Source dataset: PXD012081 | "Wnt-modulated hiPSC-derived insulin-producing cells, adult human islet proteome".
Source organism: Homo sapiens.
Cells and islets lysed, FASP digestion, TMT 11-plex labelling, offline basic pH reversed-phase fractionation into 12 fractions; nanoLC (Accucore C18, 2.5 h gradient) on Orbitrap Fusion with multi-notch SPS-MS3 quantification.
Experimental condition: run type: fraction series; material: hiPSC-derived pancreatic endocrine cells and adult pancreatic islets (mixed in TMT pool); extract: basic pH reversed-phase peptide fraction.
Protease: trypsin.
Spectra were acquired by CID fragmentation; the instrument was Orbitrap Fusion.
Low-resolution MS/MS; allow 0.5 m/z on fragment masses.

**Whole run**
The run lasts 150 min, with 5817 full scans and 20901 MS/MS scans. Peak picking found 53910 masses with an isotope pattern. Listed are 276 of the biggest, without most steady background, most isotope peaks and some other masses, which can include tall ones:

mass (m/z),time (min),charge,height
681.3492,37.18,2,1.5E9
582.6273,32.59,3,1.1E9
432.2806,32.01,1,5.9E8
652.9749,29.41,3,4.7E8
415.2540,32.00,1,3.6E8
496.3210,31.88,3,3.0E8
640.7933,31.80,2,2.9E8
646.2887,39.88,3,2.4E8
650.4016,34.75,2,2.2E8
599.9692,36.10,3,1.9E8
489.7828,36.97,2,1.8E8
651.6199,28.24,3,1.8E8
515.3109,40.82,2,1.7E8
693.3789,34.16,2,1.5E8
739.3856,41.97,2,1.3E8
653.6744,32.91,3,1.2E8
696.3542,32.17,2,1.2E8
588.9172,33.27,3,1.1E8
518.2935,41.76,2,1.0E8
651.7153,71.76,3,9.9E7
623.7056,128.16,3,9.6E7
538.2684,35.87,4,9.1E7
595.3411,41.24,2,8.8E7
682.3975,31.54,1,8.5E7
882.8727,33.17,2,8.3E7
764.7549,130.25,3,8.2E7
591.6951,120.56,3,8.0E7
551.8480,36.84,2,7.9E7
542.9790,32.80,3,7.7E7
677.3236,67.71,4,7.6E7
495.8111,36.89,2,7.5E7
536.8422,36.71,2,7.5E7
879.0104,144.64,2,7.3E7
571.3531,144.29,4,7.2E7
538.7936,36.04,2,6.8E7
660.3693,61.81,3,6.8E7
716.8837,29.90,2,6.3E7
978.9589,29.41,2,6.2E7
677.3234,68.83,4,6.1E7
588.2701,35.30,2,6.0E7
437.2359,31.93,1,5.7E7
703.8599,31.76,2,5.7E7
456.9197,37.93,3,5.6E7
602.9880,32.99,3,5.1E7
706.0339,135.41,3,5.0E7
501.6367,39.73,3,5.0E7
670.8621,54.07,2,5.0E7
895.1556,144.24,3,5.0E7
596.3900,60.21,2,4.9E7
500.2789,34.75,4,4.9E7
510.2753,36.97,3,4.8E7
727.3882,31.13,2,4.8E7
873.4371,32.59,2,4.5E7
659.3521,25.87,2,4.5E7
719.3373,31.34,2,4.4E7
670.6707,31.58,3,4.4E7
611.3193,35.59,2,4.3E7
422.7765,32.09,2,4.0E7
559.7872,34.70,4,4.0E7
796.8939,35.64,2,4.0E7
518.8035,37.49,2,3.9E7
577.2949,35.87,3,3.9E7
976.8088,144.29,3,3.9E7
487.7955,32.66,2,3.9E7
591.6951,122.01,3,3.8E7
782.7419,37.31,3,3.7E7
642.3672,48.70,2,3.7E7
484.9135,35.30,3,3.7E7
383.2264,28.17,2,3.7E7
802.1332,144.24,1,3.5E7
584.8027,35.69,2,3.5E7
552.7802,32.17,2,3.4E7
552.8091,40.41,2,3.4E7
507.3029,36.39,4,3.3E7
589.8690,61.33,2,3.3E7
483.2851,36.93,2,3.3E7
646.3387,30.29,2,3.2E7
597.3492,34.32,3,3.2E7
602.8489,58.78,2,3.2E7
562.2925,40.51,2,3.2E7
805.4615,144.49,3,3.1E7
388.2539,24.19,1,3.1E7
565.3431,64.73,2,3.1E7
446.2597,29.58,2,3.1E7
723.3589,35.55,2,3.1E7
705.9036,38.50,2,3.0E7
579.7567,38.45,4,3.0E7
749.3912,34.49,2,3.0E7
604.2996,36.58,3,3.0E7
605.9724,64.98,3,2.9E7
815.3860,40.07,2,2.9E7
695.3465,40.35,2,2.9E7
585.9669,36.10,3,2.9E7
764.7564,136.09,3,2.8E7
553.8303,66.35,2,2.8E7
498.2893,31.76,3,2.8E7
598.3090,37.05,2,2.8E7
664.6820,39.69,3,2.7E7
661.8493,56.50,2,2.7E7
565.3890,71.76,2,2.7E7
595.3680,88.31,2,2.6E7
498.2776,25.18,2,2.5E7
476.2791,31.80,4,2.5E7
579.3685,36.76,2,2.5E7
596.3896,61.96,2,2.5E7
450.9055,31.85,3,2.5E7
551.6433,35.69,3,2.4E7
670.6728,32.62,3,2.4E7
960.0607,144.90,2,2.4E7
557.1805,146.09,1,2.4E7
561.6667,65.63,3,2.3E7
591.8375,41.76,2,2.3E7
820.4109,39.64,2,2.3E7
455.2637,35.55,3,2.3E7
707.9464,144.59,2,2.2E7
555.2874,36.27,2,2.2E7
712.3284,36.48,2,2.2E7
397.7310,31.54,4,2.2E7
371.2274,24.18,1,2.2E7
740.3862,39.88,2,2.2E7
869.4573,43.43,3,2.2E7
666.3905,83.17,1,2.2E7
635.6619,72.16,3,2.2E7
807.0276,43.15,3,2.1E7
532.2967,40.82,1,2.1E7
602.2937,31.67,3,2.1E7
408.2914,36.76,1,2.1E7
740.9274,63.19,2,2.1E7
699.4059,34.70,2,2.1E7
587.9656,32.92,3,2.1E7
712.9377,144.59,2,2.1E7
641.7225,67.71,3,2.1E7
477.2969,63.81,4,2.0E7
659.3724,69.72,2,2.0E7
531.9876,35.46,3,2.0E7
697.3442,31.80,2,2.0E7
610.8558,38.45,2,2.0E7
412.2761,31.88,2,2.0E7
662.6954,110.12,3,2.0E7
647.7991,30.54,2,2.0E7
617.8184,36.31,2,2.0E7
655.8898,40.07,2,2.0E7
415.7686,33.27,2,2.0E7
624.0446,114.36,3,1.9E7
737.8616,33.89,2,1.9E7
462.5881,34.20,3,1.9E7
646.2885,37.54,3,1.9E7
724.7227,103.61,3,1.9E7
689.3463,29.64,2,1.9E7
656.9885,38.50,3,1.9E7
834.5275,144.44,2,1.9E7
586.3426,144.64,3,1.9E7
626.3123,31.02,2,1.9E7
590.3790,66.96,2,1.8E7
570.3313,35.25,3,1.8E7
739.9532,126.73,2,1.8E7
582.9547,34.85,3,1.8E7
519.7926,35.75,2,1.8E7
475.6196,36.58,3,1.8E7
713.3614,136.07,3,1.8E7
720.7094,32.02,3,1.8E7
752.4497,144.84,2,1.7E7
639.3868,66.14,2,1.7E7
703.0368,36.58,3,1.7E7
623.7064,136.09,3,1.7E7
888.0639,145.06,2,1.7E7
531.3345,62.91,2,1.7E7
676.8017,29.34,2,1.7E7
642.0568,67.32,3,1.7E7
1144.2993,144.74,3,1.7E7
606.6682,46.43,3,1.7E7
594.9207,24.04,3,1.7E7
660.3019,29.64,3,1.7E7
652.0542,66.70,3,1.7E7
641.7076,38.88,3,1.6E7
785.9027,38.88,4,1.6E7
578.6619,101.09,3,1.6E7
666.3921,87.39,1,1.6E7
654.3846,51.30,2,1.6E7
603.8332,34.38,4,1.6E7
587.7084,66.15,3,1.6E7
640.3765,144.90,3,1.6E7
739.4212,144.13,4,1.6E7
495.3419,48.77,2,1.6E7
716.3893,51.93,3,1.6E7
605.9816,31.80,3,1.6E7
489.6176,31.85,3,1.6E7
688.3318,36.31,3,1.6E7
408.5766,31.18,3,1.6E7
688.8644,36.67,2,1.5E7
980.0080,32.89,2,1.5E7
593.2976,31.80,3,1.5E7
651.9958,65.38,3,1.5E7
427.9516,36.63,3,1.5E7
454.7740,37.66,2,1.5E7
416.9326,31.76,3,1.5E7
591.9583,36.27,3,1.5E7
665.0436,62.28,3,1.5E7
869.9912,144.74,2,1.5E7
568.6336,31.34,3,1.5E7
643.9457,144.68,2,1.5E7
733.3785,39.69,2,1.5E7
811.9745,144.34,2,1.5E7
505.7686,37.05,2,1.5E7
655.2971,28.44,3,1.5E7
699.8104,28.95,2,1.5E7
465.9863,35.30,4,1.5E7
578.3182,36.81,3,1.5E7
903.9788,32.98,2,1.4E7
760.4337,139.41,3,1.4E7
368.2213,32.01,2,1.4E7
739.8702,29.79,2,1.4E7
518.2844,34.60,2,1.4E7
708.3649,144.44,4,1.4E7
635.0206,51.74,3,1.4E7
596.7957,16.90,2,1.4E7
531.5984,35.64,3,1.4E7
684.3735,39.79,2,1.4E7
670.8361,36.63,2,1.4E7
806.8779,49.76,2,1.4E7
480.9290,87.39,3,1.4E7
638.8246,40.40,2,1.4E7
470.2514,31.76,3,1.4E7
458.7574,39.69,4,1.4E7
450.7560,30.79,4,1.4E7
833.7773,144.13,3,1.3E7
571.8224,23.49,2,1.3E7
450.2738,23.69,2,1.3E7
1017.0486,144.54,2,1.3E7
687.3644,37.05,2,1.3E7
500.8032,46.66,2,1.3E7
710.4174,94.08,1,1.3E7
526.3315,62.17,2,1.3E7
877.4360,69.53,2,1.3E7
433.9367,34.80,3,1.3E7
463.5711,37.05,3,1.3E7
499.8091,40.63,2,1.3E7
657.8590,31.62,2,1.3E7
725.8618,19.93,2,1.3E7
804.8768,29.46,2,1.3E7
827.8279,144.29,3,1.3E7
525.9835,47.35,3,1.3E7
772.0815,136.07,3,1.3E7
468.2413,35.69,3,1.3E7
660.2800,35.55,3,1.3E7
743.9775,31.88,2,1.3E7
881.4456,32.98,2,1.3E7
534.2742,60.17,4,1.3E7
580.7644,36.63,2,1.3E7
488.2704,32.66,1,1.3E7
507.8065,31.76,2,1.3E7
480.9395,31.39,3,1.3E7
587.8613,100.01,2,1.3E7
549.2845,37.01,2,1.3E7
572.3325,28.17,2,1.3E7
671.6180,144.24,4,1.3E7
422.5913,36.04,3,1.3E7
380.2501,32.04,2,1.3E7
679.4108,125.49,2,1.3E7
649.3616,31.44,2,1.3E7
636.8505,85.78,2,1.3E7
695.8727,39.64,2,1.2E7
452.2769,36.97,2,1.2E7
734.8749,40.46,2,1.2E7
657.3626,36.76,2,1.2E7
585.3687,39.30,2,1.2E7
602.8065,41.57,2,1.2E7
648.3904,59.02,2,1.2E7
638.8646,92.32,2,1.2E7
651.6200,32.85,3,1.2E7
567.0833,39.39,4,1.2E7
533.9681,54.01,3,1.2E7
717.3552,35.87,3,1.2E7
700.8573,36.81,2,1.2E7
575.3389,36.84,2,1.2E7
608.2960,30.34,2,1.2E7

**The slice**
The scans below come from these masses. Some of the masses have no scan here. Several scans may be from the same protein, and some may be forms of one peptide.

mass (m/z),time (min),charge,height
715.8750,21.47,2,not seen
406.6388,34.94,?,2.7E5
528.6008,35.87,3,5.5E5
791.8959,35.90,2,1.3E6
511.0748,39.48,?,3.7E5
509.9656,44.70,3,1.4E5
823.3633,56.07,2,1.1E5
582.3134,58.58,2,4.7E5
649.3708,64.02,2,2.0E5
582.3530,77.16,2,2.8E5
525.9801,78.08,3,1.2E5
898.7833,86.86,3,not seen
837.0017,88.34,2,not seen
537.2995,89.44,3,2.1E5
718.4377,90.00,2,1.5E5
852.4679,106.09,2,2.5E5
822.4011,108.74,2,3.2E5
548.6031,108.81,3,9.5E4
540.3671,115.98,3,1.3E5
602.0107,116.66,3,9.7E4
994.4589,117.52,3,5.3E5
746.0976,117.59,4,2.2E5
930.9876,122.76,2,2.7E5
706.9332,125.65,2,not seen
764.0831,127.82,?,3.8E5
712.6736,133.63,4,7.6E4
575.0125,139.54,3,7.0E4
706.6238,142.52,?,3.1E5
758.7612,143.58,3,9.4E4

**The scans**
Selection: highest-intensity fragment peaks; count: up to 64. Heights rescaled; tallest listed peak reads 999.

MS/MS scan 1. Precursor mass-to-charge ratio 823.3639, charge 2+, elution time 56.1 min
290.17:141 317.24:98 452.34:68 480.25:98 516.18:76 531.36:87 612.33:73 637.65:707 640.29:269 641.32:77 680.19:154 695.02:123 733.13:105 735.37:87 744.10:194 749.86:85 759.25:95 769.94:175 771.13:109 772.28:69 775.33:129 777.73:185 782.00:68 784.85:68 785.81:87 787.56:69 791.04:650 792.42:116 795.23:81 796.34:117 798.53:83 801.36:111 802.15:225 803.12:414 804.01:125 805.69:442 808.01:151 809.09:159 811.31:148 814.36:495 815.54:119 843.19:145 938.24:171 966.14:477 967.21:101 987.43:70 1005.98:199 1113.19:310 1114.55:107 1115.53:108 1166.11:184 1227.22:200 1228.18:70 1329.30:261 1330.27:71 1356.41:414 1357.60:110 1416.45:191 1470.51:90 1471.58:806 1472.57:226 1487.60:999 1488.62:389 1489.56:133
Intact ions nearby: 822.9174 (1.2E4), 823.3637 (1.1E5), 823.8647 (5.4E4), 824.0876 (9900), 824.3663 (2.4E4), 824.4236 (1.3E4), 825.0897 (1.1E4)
Top hit: (tmt)-SYC(cam)YYFNEDR [confident, 99%]
Source protein: Lithostathine-1-alpha (REG1A, P05451)
Explained peaks: 290.17 = y2 | 680.19 = y5 | 843.19 = y6 | 1005.98 = y7 | 1166.11 = y8 | 1329.30 = y9 | 480.25 = b2 | 640.29 = b3 | 803.12 = b4 | 966.14 = b5 | 1113.19 = b6 | 1227.22 = b7 | 1356.41 = b8 | 1471.58 = b9 | 516.18 = y4-NH3 | 612.33 = a3 | 938.24 = a5 | 814.36 = p-H2O++ | 641.32 = b3 M+1 | 804.01 = b4 M+1 | 967.21 = b5 M+1 | 1228.18 = b7 M+1 | 1330.27 = y9 M+1 | 1357.60 = b8 M+1 | 1472.57 = b9 M+1

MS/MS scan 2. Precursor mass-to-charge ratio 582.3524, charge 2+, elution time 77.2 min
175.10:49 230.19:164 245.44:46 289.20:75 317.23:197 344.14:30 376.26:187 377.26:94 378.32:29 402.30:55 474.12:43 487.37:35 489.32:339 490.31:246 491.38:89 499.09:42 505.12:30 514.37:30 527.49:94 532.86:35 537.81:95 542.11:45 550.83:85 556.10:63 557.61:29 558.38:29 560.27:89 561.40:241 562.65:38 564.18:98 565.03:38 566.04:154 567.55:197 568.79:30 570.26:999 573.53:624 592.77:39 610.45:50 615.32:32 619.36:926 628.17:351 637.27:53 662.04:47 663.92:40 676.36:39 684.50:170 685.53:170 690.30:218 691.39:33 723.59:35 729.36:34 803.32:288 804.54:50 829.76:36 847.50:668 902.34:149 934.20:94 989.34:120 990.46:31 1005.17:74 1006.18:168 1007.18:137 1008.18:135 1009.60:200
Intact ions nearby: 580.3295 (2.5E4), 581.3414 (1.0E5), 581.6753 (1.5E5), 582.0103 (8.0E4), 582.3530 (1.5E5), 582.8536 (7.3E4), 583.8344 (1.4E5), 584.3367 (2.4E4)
Top hit: (tmt)-SPLYLVSR [confident, 99%]
Source protein: Protein ELYS (AHCTF1, Q8WYP5)
Explained peaks: 175.10 = y1 | 474.12 = y4 | 637.27 = y5 | 847.50 = y7 | 317.23 = b1 | 690.30 = b4 | 803.32 = b5 | 902.34 = b6 | 989.34 = b7 | 344.14 = y3-NH3 | 289.20 = a1 | 499.09 = a3 | 573.53 = p-H2O++ | 691.39 = b4 M+1 | 990.46 = b7 M+1

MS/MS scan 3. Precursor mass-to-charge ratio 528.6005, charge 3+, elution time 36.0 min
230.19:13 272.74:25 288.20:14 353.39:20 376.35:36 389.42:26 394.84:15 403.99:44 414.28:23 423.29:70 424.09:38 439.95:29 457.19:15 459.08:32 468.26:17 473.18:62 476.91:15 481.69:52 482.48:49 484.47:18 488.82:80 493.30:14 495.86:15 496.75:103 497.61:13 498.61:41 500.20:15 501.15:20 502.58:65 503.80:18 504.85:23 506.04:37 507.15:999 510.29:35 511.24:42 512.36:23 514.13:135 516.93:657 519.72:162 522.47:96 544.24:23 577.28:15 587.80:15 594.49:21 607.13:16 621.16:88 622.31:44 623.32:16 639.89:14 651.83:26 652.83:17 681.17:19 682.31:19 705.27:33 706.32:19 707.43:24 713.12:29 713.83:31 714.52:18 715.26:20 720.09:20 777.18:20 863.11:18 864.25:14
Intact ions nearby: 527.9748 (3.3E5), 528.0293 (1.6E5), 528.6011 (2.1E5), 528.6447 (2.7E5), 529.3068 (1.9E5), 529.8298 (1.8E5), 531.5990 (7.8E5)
Top hit: (tmt)-ALYQTGVDNC(cam)GR at M+1 [leaning, 70%]
Source protein: Ganglioside-induced differentiation-associated protein 2 (GDAP2, Q9NXN4), if the peptide is right
Explained peaks: 506.04 = y4 | 621.16 = y5 | 720.09 = y6 | 414.28 = b2 | 705.27 = b4 | 481.69 = b7++ | 522.47 = p-H2O+++ | 622.31 = y5 M+1 | 706.32 = b4 M+1

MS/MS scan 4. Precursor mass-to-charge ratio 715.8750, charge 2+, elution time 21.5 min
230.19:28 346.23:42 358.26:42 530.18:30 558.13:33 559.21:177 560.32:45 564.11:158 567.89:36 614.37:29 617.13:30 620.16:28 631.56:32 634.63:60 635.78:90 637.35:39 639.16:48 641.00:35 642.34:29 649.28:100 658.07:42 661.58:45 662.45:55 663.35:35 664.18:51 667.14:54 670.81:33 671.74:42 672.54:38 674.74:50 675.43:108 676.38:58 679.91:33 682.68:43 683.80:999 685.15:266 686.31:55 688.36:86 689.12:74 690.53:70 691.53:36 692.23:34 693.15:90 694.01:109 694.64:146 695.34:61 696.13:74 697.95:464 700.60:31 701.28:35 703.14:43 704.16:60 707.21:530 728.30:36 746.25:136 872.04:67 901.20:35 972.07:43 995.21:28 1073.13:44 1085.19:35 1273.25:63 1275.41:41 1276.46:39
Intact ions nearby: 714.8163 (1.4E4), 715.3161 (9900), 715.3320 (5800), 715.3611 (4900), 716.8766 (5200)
Top hit: (tmt)-QTASEPLENGR [confident, 99%]
Source protein: Extracellular matrix organizing protein FRAS1 (FRAS1, Q86XX4)
Explained peaks: 346.23 = y3 | 685.15 = y6 | 358.26 = b1 | 530.18 = b3 | 746.25 = b5 | 728.30 = b5-H2O | 707.21 = p-H2O++ | 686.31 = y6 M+1

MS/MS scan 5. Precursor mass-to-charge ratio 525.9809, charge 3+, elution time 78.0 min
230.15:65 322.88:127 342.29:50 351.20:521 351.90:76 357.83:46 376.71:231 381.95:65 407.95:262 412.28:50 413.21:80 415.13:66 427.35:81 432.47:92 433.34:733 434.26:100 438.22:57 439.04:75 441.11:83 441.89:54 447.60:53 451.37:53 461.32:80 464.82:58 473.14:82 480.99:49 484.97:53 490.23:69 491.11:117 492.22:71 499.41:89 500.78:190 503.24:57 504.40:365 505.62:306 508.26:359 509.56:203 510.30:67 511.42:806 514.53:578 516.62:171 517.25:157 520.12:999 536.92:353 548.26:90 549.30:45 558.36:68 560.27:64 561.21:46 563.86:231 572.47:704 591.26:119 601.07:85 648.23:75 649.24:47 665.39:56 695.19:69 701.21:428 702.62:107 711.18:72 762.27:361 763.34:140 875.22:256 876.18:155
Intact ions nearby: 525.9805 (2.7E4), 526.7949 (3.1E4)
Top hit: (tmt)-VQPFNVTQGK(tmt) [fairly confident, 95%]
Source protein: Lysosome-associated membrane glycoprotein 2 (LAMP2, P13473)
Explained peaks: 433.34 = y2 | 438.22 = y6++ | 560.27 = y8++ | 701.21 = b4 | 508.26 = b7++ | 572.47 = b8++ | 601.07 = b9++ | 499.41 = b7-H2O++ | 520.12 = p-H2O+++ | 434.26 = y2 M+1

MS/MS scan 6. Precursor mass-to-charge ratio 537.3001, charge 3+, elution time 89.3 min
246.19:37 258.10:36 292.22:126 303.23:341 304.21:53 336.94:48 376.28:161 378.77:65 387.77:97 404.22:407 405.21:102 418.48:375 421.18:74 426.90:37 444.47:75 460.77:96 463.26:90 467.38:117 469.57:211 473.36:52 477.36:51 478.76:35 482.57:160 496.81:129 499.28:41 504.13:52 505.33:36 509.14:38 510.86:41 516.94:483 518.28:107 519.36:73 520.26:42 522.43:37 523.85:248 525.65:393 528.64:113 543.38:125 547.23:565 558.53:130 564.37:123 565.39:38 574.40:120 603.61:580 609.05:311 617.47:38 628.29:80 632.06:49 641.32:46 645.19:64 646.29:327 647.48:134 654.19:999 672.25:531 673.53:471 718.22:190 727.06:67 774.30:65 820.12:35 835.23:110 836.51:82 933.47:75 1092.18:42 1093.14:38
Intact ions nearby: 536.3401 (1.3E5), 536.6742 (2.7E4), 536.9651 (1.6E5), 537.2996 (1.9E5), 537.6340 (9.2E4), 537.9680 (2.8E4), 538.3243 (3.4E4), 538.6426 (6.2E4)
Top hit: (tmt)-TLVEYQELTGAR at M+1 [fairly confident, 90%]
Source protein: RNA-binding protein Nova-1 (NOVA1, P51513) (or a close relative)
Explained peaks: 246.19 = y2 | 404.22 = y4 | 646.29 = y6 | 774.30 = y7 | 387.77 = y7++ | 469.57 = y8++ | 444.47 = b2 | 543.38 = b3 | 672.25 = b4 | 835.23 = b5 | 482.57 = b6++ | 547.23 = b7++ | 603.61 = b8++ | 654.19 = b9++ | 718.22 = b11++ | 499.28 = y5-H2O | 628.29 = y6-H2O | 574.40 = y10-H2O++ | 473.36 = b6-H2O++ | 673.53 = b10-H2O++ | 303.23 = y3 or a1 | 405.21 = y4 M+1 | 647.48 = y6 M+1

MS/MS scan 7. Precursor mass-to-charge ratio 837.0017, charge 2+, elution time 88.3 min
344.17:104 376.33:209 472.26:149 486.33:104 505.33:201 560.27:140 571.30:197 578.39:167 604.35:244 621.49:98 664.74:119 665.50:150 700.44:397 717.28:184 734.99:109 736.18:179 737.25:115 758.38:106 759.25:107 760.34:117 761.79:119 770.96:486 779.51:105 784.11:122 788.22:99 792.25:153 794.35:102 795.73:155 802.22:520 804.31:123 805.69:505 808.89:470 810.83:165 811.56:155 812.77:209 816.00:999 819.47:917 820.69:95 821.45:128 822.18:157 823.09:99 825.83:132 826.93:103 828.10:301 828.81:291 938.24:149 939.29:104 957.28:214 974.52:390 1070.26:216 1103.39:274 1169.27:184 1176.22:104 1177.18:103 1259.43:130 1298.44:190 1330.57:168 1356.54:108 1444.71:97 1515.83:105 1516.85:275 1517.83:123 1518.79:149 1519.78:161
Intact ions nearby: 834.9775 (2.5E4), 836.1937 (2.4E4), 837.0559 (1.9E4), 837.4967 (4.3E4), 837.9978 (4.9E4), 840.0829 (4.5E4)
Top hit: unknown

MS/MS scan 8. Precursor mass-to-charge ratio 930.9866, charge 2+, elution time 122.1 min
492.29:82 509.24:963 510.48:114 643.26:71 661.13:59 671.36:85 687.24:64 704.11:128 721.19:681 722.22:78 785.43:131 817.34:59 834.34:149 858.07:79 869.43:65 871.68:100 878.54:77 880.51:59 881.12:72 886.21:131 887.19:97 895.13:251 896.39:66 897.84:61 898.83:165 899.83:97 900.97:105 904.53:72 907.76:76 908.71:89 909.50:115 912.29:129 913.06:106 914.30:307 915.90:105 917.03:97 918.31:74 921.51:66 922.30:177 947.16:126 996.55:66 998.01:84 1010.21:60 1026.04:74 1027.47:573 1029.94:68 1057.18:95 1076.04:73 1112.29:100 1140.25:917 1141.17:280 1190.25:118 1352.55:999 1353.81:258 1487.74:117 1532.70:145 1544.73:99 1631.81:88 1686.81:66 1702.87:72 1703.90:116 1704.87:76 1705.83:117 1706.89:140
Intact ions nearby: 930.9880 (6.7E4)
Top hit: (tmt)-SGPSLNELIPDGYNR [confident, 99%]
Source protein: Protein ELYS (AHCTF1, Q8WYP5)
Explained peaks: 509.24 = y4 | 721.19 = y6 | 834.34 = y7 | 947.16 = y8 | 1190.25 = y10 | 1487.74 = y13 | 1544.73 = y14 | 671.36 = b5 | 785.43 = b6 | 914.30 = b7 | 1027.47 = b8 | 1140.25 = b9 | 1352.55 = b11 | 1686.81 = b14 | 704.11 = y6-NH3 | 817.34 = y7-NH3 | 896.39 = b7-H2O | 722.22 = y6 M+1 | 1141.17 = b9 M+1

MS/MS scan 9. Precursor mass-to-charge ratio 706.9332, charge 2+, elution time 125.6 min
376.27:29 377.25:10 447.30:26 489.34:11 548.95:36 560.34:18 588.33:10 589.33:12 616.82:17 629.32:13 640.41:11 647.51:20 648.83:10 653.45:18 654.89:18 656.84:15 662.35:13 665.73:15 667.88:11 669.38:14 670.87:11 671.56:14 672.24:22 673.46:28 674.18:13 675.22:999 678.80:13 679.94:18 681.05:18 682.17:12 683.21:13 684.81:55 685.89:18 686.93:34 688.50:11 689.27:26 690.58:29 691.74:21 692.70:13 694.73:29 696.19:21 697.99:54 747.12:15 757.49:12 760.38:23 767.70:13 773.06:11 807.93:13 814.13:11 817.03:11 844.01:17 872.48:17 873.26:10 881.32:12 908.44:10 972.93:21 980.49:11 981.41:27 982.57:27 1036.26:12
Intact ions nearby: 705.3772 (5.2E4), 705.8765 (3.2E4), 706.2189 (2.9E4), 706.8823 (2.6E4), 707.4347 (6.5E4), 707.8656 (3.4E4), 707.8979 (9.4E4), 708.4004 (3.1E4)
Top hit: (tmt)-M(ox)YLSLIAK(tmt) [fairly confident, 90%]
Source protein: Plakophilin-2 (PKP2, Q99959)
Explained peaks: 376.27 = y1 | 447.30 = y2 | 673.46 = y4 | 760.38 = y5 | 697.99 = p-H2O++

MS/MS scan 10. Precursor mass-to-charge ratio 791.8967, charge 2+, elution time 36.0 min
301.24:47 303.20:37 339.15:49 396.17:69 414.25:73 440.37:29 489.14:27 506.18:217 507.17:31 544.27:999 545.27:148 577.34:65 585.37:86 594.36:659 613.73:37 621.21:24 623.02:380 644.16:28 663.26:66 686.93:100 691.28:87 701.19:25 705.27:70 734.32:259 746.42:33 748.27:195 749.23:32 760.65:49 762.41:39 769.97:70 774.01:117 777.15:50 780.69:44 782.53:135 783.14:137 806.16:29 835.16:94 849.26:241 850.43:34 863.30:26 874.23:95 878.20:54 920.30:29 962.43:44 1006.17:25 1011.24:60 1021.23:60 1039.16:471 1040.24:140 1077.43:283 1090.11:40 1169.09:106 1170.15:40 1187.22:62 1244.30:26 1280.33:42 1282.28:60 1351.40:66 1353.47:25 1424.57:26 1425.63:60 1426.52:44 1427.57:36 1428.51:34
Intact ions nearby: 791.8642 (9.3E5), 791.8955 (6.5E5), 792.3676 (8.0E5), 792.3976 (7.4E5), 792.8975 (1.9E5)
Top hit: (tmt)-ALYQTGVDNC(cam)GR [confident, 99%]
Source protein: Ganglioside-induced differentiation-associated protein 2 (GDAP2, Q9NXN4)
Explained peaks: 506.18 = y4 | 621.21 = y5 | 777.15 = y7 | 878.20 = y8 | 1169.09 = y10 | 585.37 = y10++ | 301.24 = b1 | 414.25 = b2 | 577.34 = b3 | 705.27 = b4 | 806.16 = b5 | 863.30 = b6 | 962.43 = b7 | 1077.43 = b8 | 1351.40 = b10 | 489.14 = y4-NH3 | 396.17 = b2-H2O | 782.53 = p-H2O++ | 507.17 = y4 M+1 | 1170.15 = y10 M+1

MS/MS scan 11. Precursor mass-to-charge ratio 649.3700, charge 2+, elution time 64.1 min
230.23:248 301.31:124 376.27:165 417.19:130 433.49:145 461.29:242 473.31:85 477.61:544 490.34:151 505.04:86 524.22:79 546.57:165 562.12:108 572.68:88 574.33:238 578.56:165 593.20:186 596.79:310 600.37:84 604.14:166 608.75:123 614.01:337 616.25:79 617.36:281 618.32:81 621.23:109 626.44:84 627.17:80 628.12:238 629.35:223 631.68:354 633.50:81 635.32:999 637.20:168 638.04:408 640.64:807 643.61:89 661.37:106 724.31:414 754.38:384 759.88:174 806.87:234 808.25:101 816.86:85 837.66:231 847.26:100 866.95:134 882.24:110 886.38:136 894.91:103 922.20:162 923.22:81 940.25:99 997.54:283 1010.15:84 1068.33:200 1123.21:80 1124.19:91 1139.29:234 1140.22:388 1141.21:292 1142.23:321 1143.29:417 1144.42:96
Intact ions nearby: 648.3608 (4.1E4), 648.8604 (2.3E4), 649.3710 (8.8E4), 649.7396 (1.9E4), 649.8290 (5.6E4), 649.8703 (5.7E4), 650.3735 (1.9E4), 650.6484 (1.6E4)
Top hit: (tmt)-AC(cam)ISFNK(tmt) [confident, 99%]
Source protein: RNA polymerase-associated protein CTR9 homolog (CTR9, Q6PD62)
Explained peaks: 376.27 = y1 | 490.34 = y2 | 724.31 = y4 | 997.54 = y6 | 301.31 = b1 | 461.29 = b2 | 574.33 = b3 | 661.37 = b4 | 473.31 = y2-NH3 | 640.64 = p-H2O++

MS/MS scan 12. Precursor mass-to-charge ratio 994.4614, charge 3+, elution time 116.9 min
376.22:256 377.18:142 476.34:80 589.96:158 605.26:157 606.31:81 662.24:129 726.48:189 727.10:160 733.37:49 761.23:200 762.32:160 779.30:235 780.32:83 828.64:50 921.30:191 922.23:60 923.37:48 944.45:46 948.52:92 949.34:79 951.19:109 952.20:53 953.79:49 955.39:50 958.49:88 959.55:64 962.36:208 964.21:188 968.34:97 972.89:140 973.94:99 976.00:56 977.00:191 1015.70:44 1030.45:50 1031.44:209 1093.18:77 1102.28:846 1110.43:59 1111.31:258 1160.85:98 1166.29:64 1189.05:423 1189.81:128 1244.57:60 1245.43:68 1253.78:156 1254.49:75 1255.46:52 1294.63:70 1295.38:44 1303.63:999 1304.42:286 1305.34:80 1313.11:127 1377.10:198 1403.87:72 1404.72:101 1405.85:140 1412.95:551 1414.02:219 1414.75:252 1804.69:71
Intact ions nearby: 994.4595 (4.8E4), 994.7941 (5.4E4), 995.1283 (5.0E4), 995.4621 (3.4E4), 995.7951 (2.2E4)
Top hit: (tmt)-FVEGVC(cam)PFC(cam)GYEEARGDQC(cam)DK(tmt) [confident, 99%]
Source protein: Methionine--tRNA ligase, cytoplasmic (MARS1, P56192)
Explained peaks: 376.22 = y1 | 779.30 = y4 | 589.96 = y8++ | 1031.44 = y15++ | 1111.31 = y16++ | 1160.85 = y17++ | 1189.05 = y18++ | 1253.78 = y19++ | 605.26 = b3 | 662.24 = b4 | 921.30 = b6 | 1102.28 = b17++ | 1166.29 = b18++ | 1303.63 = b20++ | 1244.57 = y19-H2O++ | 733.37 = a5 | 761.23 = b5 or y4-H2O | 606.31 = b3 M+1 | 780.32 = y4 M+1 | 922.23 = b6 M+1

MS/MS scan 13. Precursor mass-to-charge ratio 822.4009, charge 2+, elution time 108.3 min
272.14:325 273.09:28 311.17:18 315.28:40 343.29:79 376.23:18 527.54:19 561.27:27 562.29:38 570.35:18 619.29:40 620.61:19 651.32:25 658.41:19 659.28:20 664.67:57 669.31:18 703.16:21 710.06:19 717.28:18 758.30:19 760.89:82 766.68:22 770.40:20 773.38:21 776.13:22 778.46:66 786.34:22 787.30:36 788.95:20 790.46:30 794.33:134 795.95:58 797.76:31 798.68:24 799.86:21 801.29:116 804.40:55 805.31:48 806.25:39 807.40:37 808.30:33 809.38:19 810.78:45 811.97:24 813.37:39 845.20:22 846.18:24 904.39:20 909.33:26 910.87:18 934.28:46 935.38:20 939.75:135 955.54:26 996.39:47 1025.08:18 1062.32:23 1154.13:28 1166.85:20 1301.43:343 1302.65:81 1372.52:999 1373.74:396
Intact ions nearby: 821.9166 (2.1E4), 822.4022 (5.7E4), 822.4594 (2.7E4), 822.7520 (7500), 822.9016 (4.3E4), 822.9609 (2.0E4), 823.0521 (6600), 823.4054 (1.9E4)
Top hit: (tmt)-LFESVEC(cam)YDPR [confident, 99%]
Source protein: Gigaxonin (GAN, Q9H2C0)
Explained peaks: 272.14 = y2 | 1301.43 = y10 | 651.32 = y10++ | 343.29 = b1 | 619.29 = b3 | 934.28 = b6 | 1372.52 = b9 | 787.30 = b5-H2O | 315.28 = a1 | 813.37 = p-H2O++ | 935.38 = b6 M+1

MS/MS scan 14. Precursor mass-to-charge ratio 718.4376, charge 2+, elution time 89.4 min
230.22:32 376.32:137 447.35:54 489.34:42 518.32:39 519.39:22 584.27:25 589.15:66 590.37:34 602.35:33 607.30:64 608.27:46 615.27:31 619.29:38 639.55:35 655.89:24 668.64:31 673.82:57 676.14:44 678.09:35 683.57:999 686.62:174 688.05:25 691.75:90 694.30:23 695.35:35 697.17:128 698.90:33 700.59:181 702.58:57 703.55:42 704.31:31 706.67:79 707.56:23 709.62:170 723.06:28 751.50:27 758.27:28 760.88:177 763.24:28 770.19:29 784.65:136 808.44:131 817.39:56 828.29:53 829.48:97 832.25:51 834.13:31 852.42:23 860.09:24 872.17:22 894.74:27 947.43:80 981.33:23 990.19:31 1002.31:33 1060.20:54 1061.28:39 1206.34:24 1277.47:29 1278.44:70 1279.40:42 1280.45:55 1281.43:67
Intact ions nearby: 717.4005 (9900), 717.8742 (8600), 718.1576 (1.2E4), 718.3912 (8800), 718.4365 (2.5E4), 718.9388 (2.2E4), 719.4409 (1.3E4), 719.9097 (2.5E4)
Top hit: (tmt)-GFGQGSALLK(tmt) [confident, 99%]
Source protein: Zinc finger protein 358 (ZNF358, Q9NW07)
Explained peaks: 376.32 = y1 | 489.34 = y2 | 619.29 = b4 | 763.24 = b6 | 947.43 = b8 | 709.62 = p-H2O++

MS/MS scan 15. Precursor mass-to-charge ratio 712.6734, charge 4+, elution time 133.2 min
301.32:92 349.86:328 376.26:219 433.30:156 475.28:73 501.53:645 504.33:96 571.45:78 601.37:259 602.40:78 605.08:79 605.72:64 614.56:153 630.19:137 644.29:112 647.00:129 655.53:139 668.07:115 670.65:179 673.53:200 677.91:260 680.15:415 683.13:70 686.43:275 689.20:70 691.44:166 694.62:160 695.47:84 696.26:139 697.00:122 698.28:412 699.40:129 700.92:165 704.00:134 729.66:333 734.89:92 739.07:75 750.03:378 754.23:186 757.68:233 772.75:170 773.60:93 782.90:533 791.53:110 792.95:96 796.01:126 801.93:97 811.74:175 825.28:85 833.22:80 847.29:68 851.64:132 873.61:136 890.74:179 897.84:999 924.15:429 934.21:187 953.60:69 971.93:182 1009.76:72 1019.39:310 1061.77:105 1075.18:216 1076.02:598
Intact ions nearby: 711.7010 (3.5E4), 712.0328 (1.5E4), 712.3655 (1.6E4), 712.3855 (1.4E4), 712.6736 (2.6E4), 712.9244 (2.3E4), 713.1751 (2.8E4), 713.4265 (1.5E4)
Top hit: (tmt)-WLK(tmt)DQELSPREPVLPPQK(tmt) [confident, 99%]
Source protein: NADH dehydrogenase [ubiquinone] 1 beta subcomplex subunit 6 (NDUFB6, O95139)
Explained peaks: 376.26 = y1 | 504.33 = y2 | 601.37 = y3 | 301.32 = y3++ | 698.28 = y4 | 349.86 = y4++ | 739.07 = y11++ | 924.15 = y14++ | 501.53 = b4++ | 630.19 = b6++ | 571.45 = b10+++ | 614.56 = b11+++ | 1019.39 = b13++ | 1076.02 = b14++ | 750.03 = b15+++ | 647.00 = y9++ or b12+++ | 686.43 = b7++ or y10-H2O++ | 811.74 = y17+++ or y5 | 602.40 = y3 M+1 | 699.40 = y4 M+1

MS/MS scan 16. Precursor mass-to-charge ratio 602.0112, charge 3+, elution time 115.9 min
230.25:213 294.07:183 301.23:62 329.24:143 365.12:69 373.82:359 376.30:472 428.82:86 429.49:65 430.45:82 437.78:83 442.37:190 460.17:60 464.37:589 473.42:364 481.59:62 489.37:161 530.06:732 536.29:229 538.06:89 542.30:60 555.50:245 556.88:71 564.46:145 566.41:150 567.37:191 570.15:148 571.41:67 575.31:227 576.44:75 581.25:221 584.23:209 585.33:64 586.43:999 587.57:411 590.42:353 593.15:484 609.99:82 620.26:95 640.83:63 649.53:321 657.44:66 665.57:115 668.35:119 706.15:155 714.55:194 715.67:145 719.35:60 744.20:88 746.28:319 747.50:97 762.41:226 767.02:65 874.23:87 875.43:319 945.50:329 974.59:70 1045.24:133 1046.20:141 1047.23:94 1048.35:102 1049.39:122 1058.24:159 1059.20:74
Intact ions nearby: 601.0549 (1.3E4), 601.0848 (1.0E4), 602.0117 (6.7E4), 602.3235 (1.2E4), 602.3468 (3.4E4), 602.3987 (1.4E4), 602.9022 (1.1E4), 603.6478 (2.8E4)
Top hit: (tmt)-TQQWTAIC(cam)PLK(tmt) [confident, 99%]
Source protein: Gigaxonin (GAN, Q9H2C0)
Explained peaks: 376.30 = y1 | 489.37 = y2 | 586.43 = y3 | 746.28 = y4 | 373.82 = y4++ | 430.45 = y5++ | 437.78 = b5++ | 945.50 = b6 | 473.42 = b6++ | 530.06 = b7++ | 609.99 = b8++ | 428.82 = b5-H2O++ | 464.37 = b6-H2O++ | 649.53 = b9-H2O++ | 587.57 = y3 M+1

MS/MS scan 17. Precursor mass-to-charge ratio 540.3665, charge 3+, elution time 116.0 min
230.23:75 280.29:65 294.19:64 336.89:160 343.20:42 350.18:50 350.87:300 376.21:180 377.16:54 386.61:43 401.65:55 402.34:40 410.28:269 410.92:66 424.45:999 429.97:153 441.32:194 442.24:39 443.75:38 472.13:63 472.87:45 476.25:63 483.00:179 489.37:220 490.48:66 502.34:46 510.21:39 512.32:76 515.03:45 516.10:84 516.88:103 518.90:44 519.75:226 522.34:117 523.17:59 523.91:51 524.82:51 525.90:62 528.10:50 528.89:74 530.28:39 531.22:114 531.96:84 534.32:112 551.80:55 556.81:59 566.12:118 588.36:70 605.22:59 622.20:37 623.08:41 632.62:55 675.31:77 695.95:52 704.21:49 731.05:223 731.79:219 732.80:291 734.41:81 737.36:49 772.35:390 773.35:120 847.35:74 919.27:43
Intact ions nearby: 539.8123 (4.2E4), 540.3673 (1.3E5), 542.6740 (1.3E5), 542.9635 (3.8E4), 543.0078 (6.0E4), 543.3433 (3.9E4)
Top hit: (tmt)-K(tmt)IFPSVIK(tmt) [confident, 99%]
Source protein: E3 ubiquitin-protein ligase UBR1 (UBR1, Q8IWV7)
Explained peaks: 376.21 = y1 | 489.37 = y2 | 588.36 = y3 | 675.31 = y4 | 772.35 = y5 | 350.87 = b2++ | 847.35 = b3 | 424.45 = b3++ | 472.87 = b4++ | 516.10 = b5++ | 566.12 = b6++ | 534.32 = p-H2O+++ | 377.16 = y1 M+1 | 490.48 = y2 M+1 | 773.35 = y5 M+1

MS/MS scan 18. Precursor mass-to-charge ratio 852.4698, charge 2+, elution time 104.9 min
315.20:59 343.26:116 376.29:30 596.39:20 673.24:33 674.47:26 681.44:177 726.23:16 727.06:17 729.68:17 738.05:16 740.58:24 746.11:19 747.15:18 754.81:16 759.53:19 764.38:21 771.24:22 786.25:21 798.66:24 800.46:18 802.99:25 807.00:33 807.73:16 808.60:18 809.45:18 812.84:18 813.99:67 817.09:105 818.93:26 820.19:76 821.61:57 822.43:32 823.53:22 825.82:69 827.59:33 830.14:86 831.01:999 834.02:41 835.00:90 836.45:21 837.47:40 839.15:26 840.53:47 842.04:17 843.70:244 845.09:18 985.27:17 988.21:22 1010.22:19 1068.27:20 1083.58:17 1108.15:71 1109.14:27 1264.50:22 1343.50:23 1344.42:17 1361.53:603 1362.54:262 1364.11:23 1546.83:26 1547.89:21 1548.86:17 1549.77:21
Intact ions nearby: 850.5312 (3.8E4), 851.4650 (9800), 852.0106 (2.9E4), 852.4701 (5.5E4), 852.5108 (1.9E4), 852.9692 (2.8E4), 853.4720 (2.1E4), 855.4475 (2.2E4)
Top hit: (tmt)-IPGVGSLSQSTIC(cam)R [fairly confident, 90%]
Source protein: POU domain, class 4, transcription factor 1 (POU4F1, Q01851) (or a close relative)
Explained peaks: 764.38 = y6 | 1264.50 = y12 | 1361.53 = y13 | 681.44 = y13++ | 343.26 = b1 | 740.58 = b6 | 1343.50 = y13-H2O | 315.20 = a1 | 843.70 = p-H2O++ | 1344.42 = y13-H2O M+1 | 1362.54 = y13 M+1

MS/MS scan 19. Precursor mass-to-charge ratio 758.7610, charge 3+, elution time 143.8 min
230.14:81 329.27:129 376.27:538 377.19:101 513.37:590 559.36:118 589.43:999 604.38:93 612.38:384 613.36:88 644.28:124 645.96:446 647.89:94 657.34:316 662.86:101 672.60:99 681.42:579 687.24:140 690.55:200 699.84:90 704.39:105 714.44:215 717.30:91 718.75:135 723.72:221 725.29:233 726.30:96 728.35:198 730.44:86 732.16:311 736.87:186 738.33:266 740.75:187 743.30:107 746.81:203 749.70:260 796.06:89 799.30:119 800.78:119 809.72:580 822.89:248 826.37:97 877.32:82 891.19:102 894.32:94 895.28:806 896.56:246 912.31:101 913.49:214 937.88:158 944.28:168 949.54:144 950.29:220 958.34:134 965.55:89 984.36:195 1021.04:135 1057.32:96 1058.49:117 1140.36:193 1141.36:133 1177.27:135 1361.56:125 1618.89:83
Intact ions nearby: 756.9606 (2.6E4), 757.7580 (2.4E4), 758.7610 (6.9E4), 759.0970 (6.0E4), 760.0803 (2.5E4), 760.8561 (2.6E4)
Top hit: (tmt)-TC(cam)QLYPNAIASTLVHK(tmt) [confident, 99%]
Source protein: Poly(A) polymerase alpha (PAPOLA, P51003)
Explained peaks: 376.27 = y1 | 513.37 = y2 | 612.38 = y3 | 725.29 = y4 | 826.37 = y5 | 913.49 = y6 | 984.36 = y7 | 690.55 = y11++ | 732.16 = b4 | 895.28 = b5 | 589.43 = b8++ | 645.96 = b9++ | 1361.56 = b10 | 681.42 = b10++ | 950.29 = b15++ | 877.32 = b5-H2O | 822.89 = b13-H2O++ | 377.19 = y1 M+1 | 613.36 = y3 M+1 | 726.30 = y4 M+1

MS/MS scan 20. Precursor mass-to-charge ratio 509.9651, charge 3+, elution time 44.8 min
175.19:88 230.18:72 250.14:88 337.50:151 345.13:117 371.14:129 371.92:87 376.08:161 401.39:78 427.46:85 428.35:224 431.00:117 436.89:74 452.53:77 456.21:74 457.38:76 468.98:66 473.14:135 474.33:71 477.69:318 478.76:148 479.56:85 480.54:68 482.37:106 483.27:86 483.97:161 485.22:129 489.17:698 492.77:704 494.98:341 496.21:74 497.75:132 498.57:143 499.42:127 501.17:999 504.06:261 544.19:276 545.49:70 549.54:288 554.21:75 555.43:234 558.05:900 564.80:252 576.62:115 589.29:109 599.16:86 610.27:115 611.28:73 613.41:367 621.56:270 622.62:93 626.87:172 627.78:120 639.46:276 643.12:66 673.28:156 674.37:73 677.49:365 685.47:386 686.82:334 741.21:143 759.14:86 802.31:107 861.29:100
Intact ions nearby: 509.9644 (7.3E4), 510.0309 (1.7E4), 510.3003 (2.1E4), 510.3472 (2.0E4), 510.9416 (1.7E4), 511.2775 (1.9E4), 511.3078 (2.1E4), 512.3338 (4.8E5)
Top hit: (tmt)-LRQVEELQQR [confident, 99%]
Source protein: Partner of Y14 and mago (PYM1, Q9BRP8)
Explained peaks: 175.19 = y1 | 544.19 = y4 | 673.28 = y5 | 337.50 = y5++ | 802.31 = y6 | 250.14 = b2++ | 428.35 = b5++ | 492.77 = b6++ | 549.54 = b7++ | 613.41 = b8++ | 677.49 = b9++ | 482.37 = b2-NH3 | 483.97 = b6-H2O++ | 504.06 = p-H2O+++ | 674.37 = y5 M+1

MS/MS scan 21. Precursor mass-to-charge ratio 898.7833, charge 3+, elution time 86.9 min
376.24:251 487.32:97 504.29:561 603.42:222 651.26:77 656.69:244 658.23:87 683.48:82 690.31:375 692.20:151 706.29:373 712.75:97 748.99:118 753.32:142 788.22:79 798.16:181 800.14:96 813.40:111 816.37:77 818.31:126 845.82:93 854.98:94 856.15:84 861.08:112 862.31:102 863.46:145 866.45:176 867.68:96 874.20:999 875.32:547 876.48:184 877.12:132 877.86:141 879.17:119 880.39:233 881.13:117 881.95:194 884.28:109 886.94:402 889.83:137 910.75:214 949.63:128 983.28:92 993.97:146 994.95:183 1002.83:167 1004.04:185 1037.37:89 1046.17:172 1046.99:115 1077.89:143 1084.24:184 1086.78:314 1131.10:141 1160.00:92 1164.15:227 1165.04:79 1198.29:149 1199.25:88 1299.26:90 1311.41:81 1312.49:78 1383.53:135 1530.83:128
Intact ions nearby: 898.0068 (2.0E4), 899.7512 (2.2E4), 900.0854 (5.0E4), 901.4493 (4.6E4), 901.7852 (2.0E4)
Top hit: (tmt)-TC(cam)TNPAPLNGGAFC(cam)EGQSVQK(tmt) [confident, 99%]
Source protein: Netrin receptor UNC5C (UNC5C, O95185)
Explained peaks: 376.24 = y1 | 504.29 = y2 | 603.42 = y3 | 690.31 = y4 | 818.31 = y5 | 1311.41 = y9 | 748.99 = y12++ | 994.95 = y17++ | 706.29 = b4 | 874.20 = b6 | 1084.24 = b8 | 1198.29 = b9 | 656.69 = b11++ | 1383.53 = b12 | 845.82 = b14++ | 1002.83 = b17++ | 1160.00 = b20++ | 993.97 = b17-H2O++ | 1037.37 = b18-H2O++ | 1086.78 = b19-H2O++ | 692.20 = b12++ or y10++ | 910.75 = y15++ or b15++ | 1199.25 = b9 M+1

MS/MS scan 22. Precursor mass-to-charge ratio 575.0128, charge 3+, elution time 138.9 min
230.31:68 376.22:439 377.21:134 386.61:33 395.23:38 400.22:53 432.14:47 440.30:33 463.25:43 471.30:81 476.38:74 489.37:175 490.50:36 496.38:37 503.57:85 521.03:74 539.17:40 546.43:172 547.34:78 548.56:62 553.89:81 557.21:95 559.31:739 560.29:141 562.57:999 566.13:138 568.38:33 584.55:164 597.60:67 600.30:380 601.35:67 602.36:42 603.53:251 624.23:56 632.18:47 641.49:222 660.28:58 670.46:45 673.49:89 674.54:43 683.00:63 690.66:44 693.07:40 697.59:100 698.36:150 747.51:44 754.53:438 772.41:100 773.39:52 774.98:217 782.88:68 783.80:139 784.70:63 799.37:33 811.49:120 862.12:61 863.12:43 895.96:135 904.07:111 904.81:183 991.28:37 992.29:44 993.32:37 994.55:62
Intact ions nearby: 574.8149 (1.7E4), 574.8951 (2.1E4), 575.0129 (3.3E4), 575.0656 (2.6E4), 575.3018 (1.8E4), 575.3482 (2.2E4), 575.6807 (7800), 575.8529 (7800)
Top hit: (tmt)-LGAEPFPLRLPQR [confident, 99%]
Source protein: TRPM8 channel-associated factor 1 (TCAF1, Q9Y4C2)
Explained peaks: 440.30 = y7++ | 562.57 = y9++ | 600.30 = b4 | 697.59 = b5 | 774.98 = b12++ | 471.30 = b3 or b7++ | 601.35 = b4 M+1

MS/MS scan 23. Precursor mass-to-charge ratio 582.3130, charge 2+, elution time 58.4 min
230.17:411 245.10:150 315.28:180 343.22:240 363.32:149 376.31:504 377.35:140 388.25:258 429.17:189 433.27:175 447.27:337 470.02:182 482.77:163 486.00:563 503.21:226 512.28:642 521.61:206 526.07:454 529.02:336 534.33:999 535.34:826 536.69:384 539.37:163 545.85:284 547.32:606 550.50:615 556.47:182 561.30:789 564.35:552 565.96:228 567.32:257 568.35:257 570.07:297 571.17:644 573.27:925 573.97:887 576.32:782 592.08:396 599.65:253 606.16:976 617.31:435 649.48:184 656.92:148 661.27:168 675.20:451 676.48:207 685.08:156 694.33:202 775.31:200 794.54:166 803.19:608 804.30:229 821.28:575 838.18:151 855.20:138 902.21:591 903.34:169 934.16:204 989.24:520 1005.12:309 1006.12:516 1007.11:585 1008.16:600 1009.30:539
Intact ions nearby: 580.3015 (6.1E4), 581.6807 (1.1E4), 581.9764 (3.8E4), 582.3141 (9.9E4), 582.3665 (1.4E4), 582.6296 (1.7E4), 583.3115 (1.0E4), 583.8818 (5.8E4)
Top hit: (tmt)-LC(cam)NWVSR [confident, 99%]
Source protein: Eukaryotic translation initiation factor 4 gamma 3 (EIF4G3, O43432)
Explained peaks: 547.32 = y4 | 661.27 = y5 | 821.28 = y6 | 343.22 = b1 | 503.21 = b2 | 617.31 = b3 | 803.19 = b4 | 902.21 = b5 | 989.24 = b6 | 315.28 = a1 | 573.27 = p-H2O++ | 804.30 = b4 M+1 | 903.34 = b5 M+1

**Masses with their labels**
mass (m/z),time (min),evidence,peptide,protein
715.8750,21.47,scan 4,(tmt)-QTASEPLENGR,FRAS1
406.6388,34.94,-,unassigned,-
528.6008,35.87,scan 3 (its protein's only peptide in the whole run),(tmt)-ALYQTGVDNC(cam)GR at M+1 (uncertain),"GDAP2, if the peptide is right (rests on one peptide)"
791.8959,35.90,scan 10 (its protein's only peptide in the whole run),(tmt)-ALYQTGVDNC(cam)GR,GDAP2 (rests on one peptide)
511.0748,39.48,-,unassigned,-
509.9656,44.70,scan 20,(tmt)-LRQVEELQQR,PYM1
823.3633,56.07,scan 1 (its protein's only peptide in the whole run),(tmt)-SYC(cam)YYFNEDR,REG1A (rests on one peptide)
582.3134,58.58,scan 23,(tmt)-LC(cam)NWVSR,EIF4G3
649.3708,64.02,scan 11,(tmt)-AC(cam)ISFNK(tmt),CTR9
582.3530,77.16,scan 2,(tmt)-SPLYLVSR,AHCTF1
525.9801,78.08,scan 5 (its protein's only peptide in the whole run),(tmt)-VQPFNVTQGK(tmt),LAMP2 (rests on one peptide)
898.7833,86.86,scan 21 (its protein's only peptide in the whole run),(tmt)-TC(cam)TNPAPLNGGAFC(cam)EGQSVQK(tmt),UNC5C (rests on one peptide)
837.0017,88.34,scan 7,unassigned,-
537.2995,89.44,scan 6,(tmt)-TLVEYQELTGAR at M+1,NOVA1 (or a close relative)
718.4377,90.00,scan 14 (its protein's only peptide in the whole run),(tmt)-GFGQGSALLK(tmt),ZNF358 (rests on one peptide)
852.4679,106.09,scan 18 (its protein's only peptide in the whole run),(tmt)-IPGVGSLSQSTIC(cam)R,POU4F1 (or a close relative) (rests on one peptide)
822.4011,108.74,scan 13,(tmt)-LFESVEC(cam)YDPR,GAN
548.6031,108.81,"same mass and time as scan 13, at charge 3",(tmt)-LFESVEC(cam)YDPR,GAN
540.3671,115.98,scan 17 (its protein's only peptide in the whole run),(tmt)-K(tmt)IFPSVIK(tmt),UBR1 (rests on one peptide)
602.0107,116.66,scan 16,(tmt)-TQQWTAIC(cam)PLK(tmt),GAN
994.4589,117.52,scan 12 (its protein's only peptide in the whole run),(tmt)-FVEGVC(cam)PFC(cam)GYEEARGDQC(cam)DK(tmt),MARS1 (rests on one peptide)
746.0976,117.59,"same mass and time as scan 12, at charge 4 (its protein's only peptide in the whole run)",(tmt)-FVEGVC(cam)PFC(cam)GYEEARGDQC(cam)DK(tmt),MARS1 (rests on one peptide)
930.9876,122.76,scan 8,(tmt)-SGPSLNELIPDGYNR,AHCTF1
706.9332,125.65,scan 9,(tmt)-M(ox)YLSLIAK(tmt),PKP2
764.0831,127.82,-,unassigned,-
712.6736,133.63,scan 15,(tmt)-WLK(tmt)DQELSPREPVLPPQK(tmt),NDUFB6
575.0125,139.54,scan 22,(tmt)-LGAEPFPLRLPQR,TCAF1
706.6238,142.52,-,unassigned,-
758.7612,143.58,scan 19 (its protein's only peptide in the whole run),(tmt)-TC(cam)QLYPNAIASTLVHK(tmt),PAPOLA (rests on one peptide)

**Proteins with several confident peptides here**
- Scans 2 and 8: 2 peptides of Protein ELYS (AHCTF1, Q8WYP5). These scans cover residues 506-520 and 1142-1149 of its 2266 residues.
- Scans 13 and 16: 2 peptides of Gigaxonin (GAN, Q9H2C0). These scans cover residues 434-455 of its 597 residues.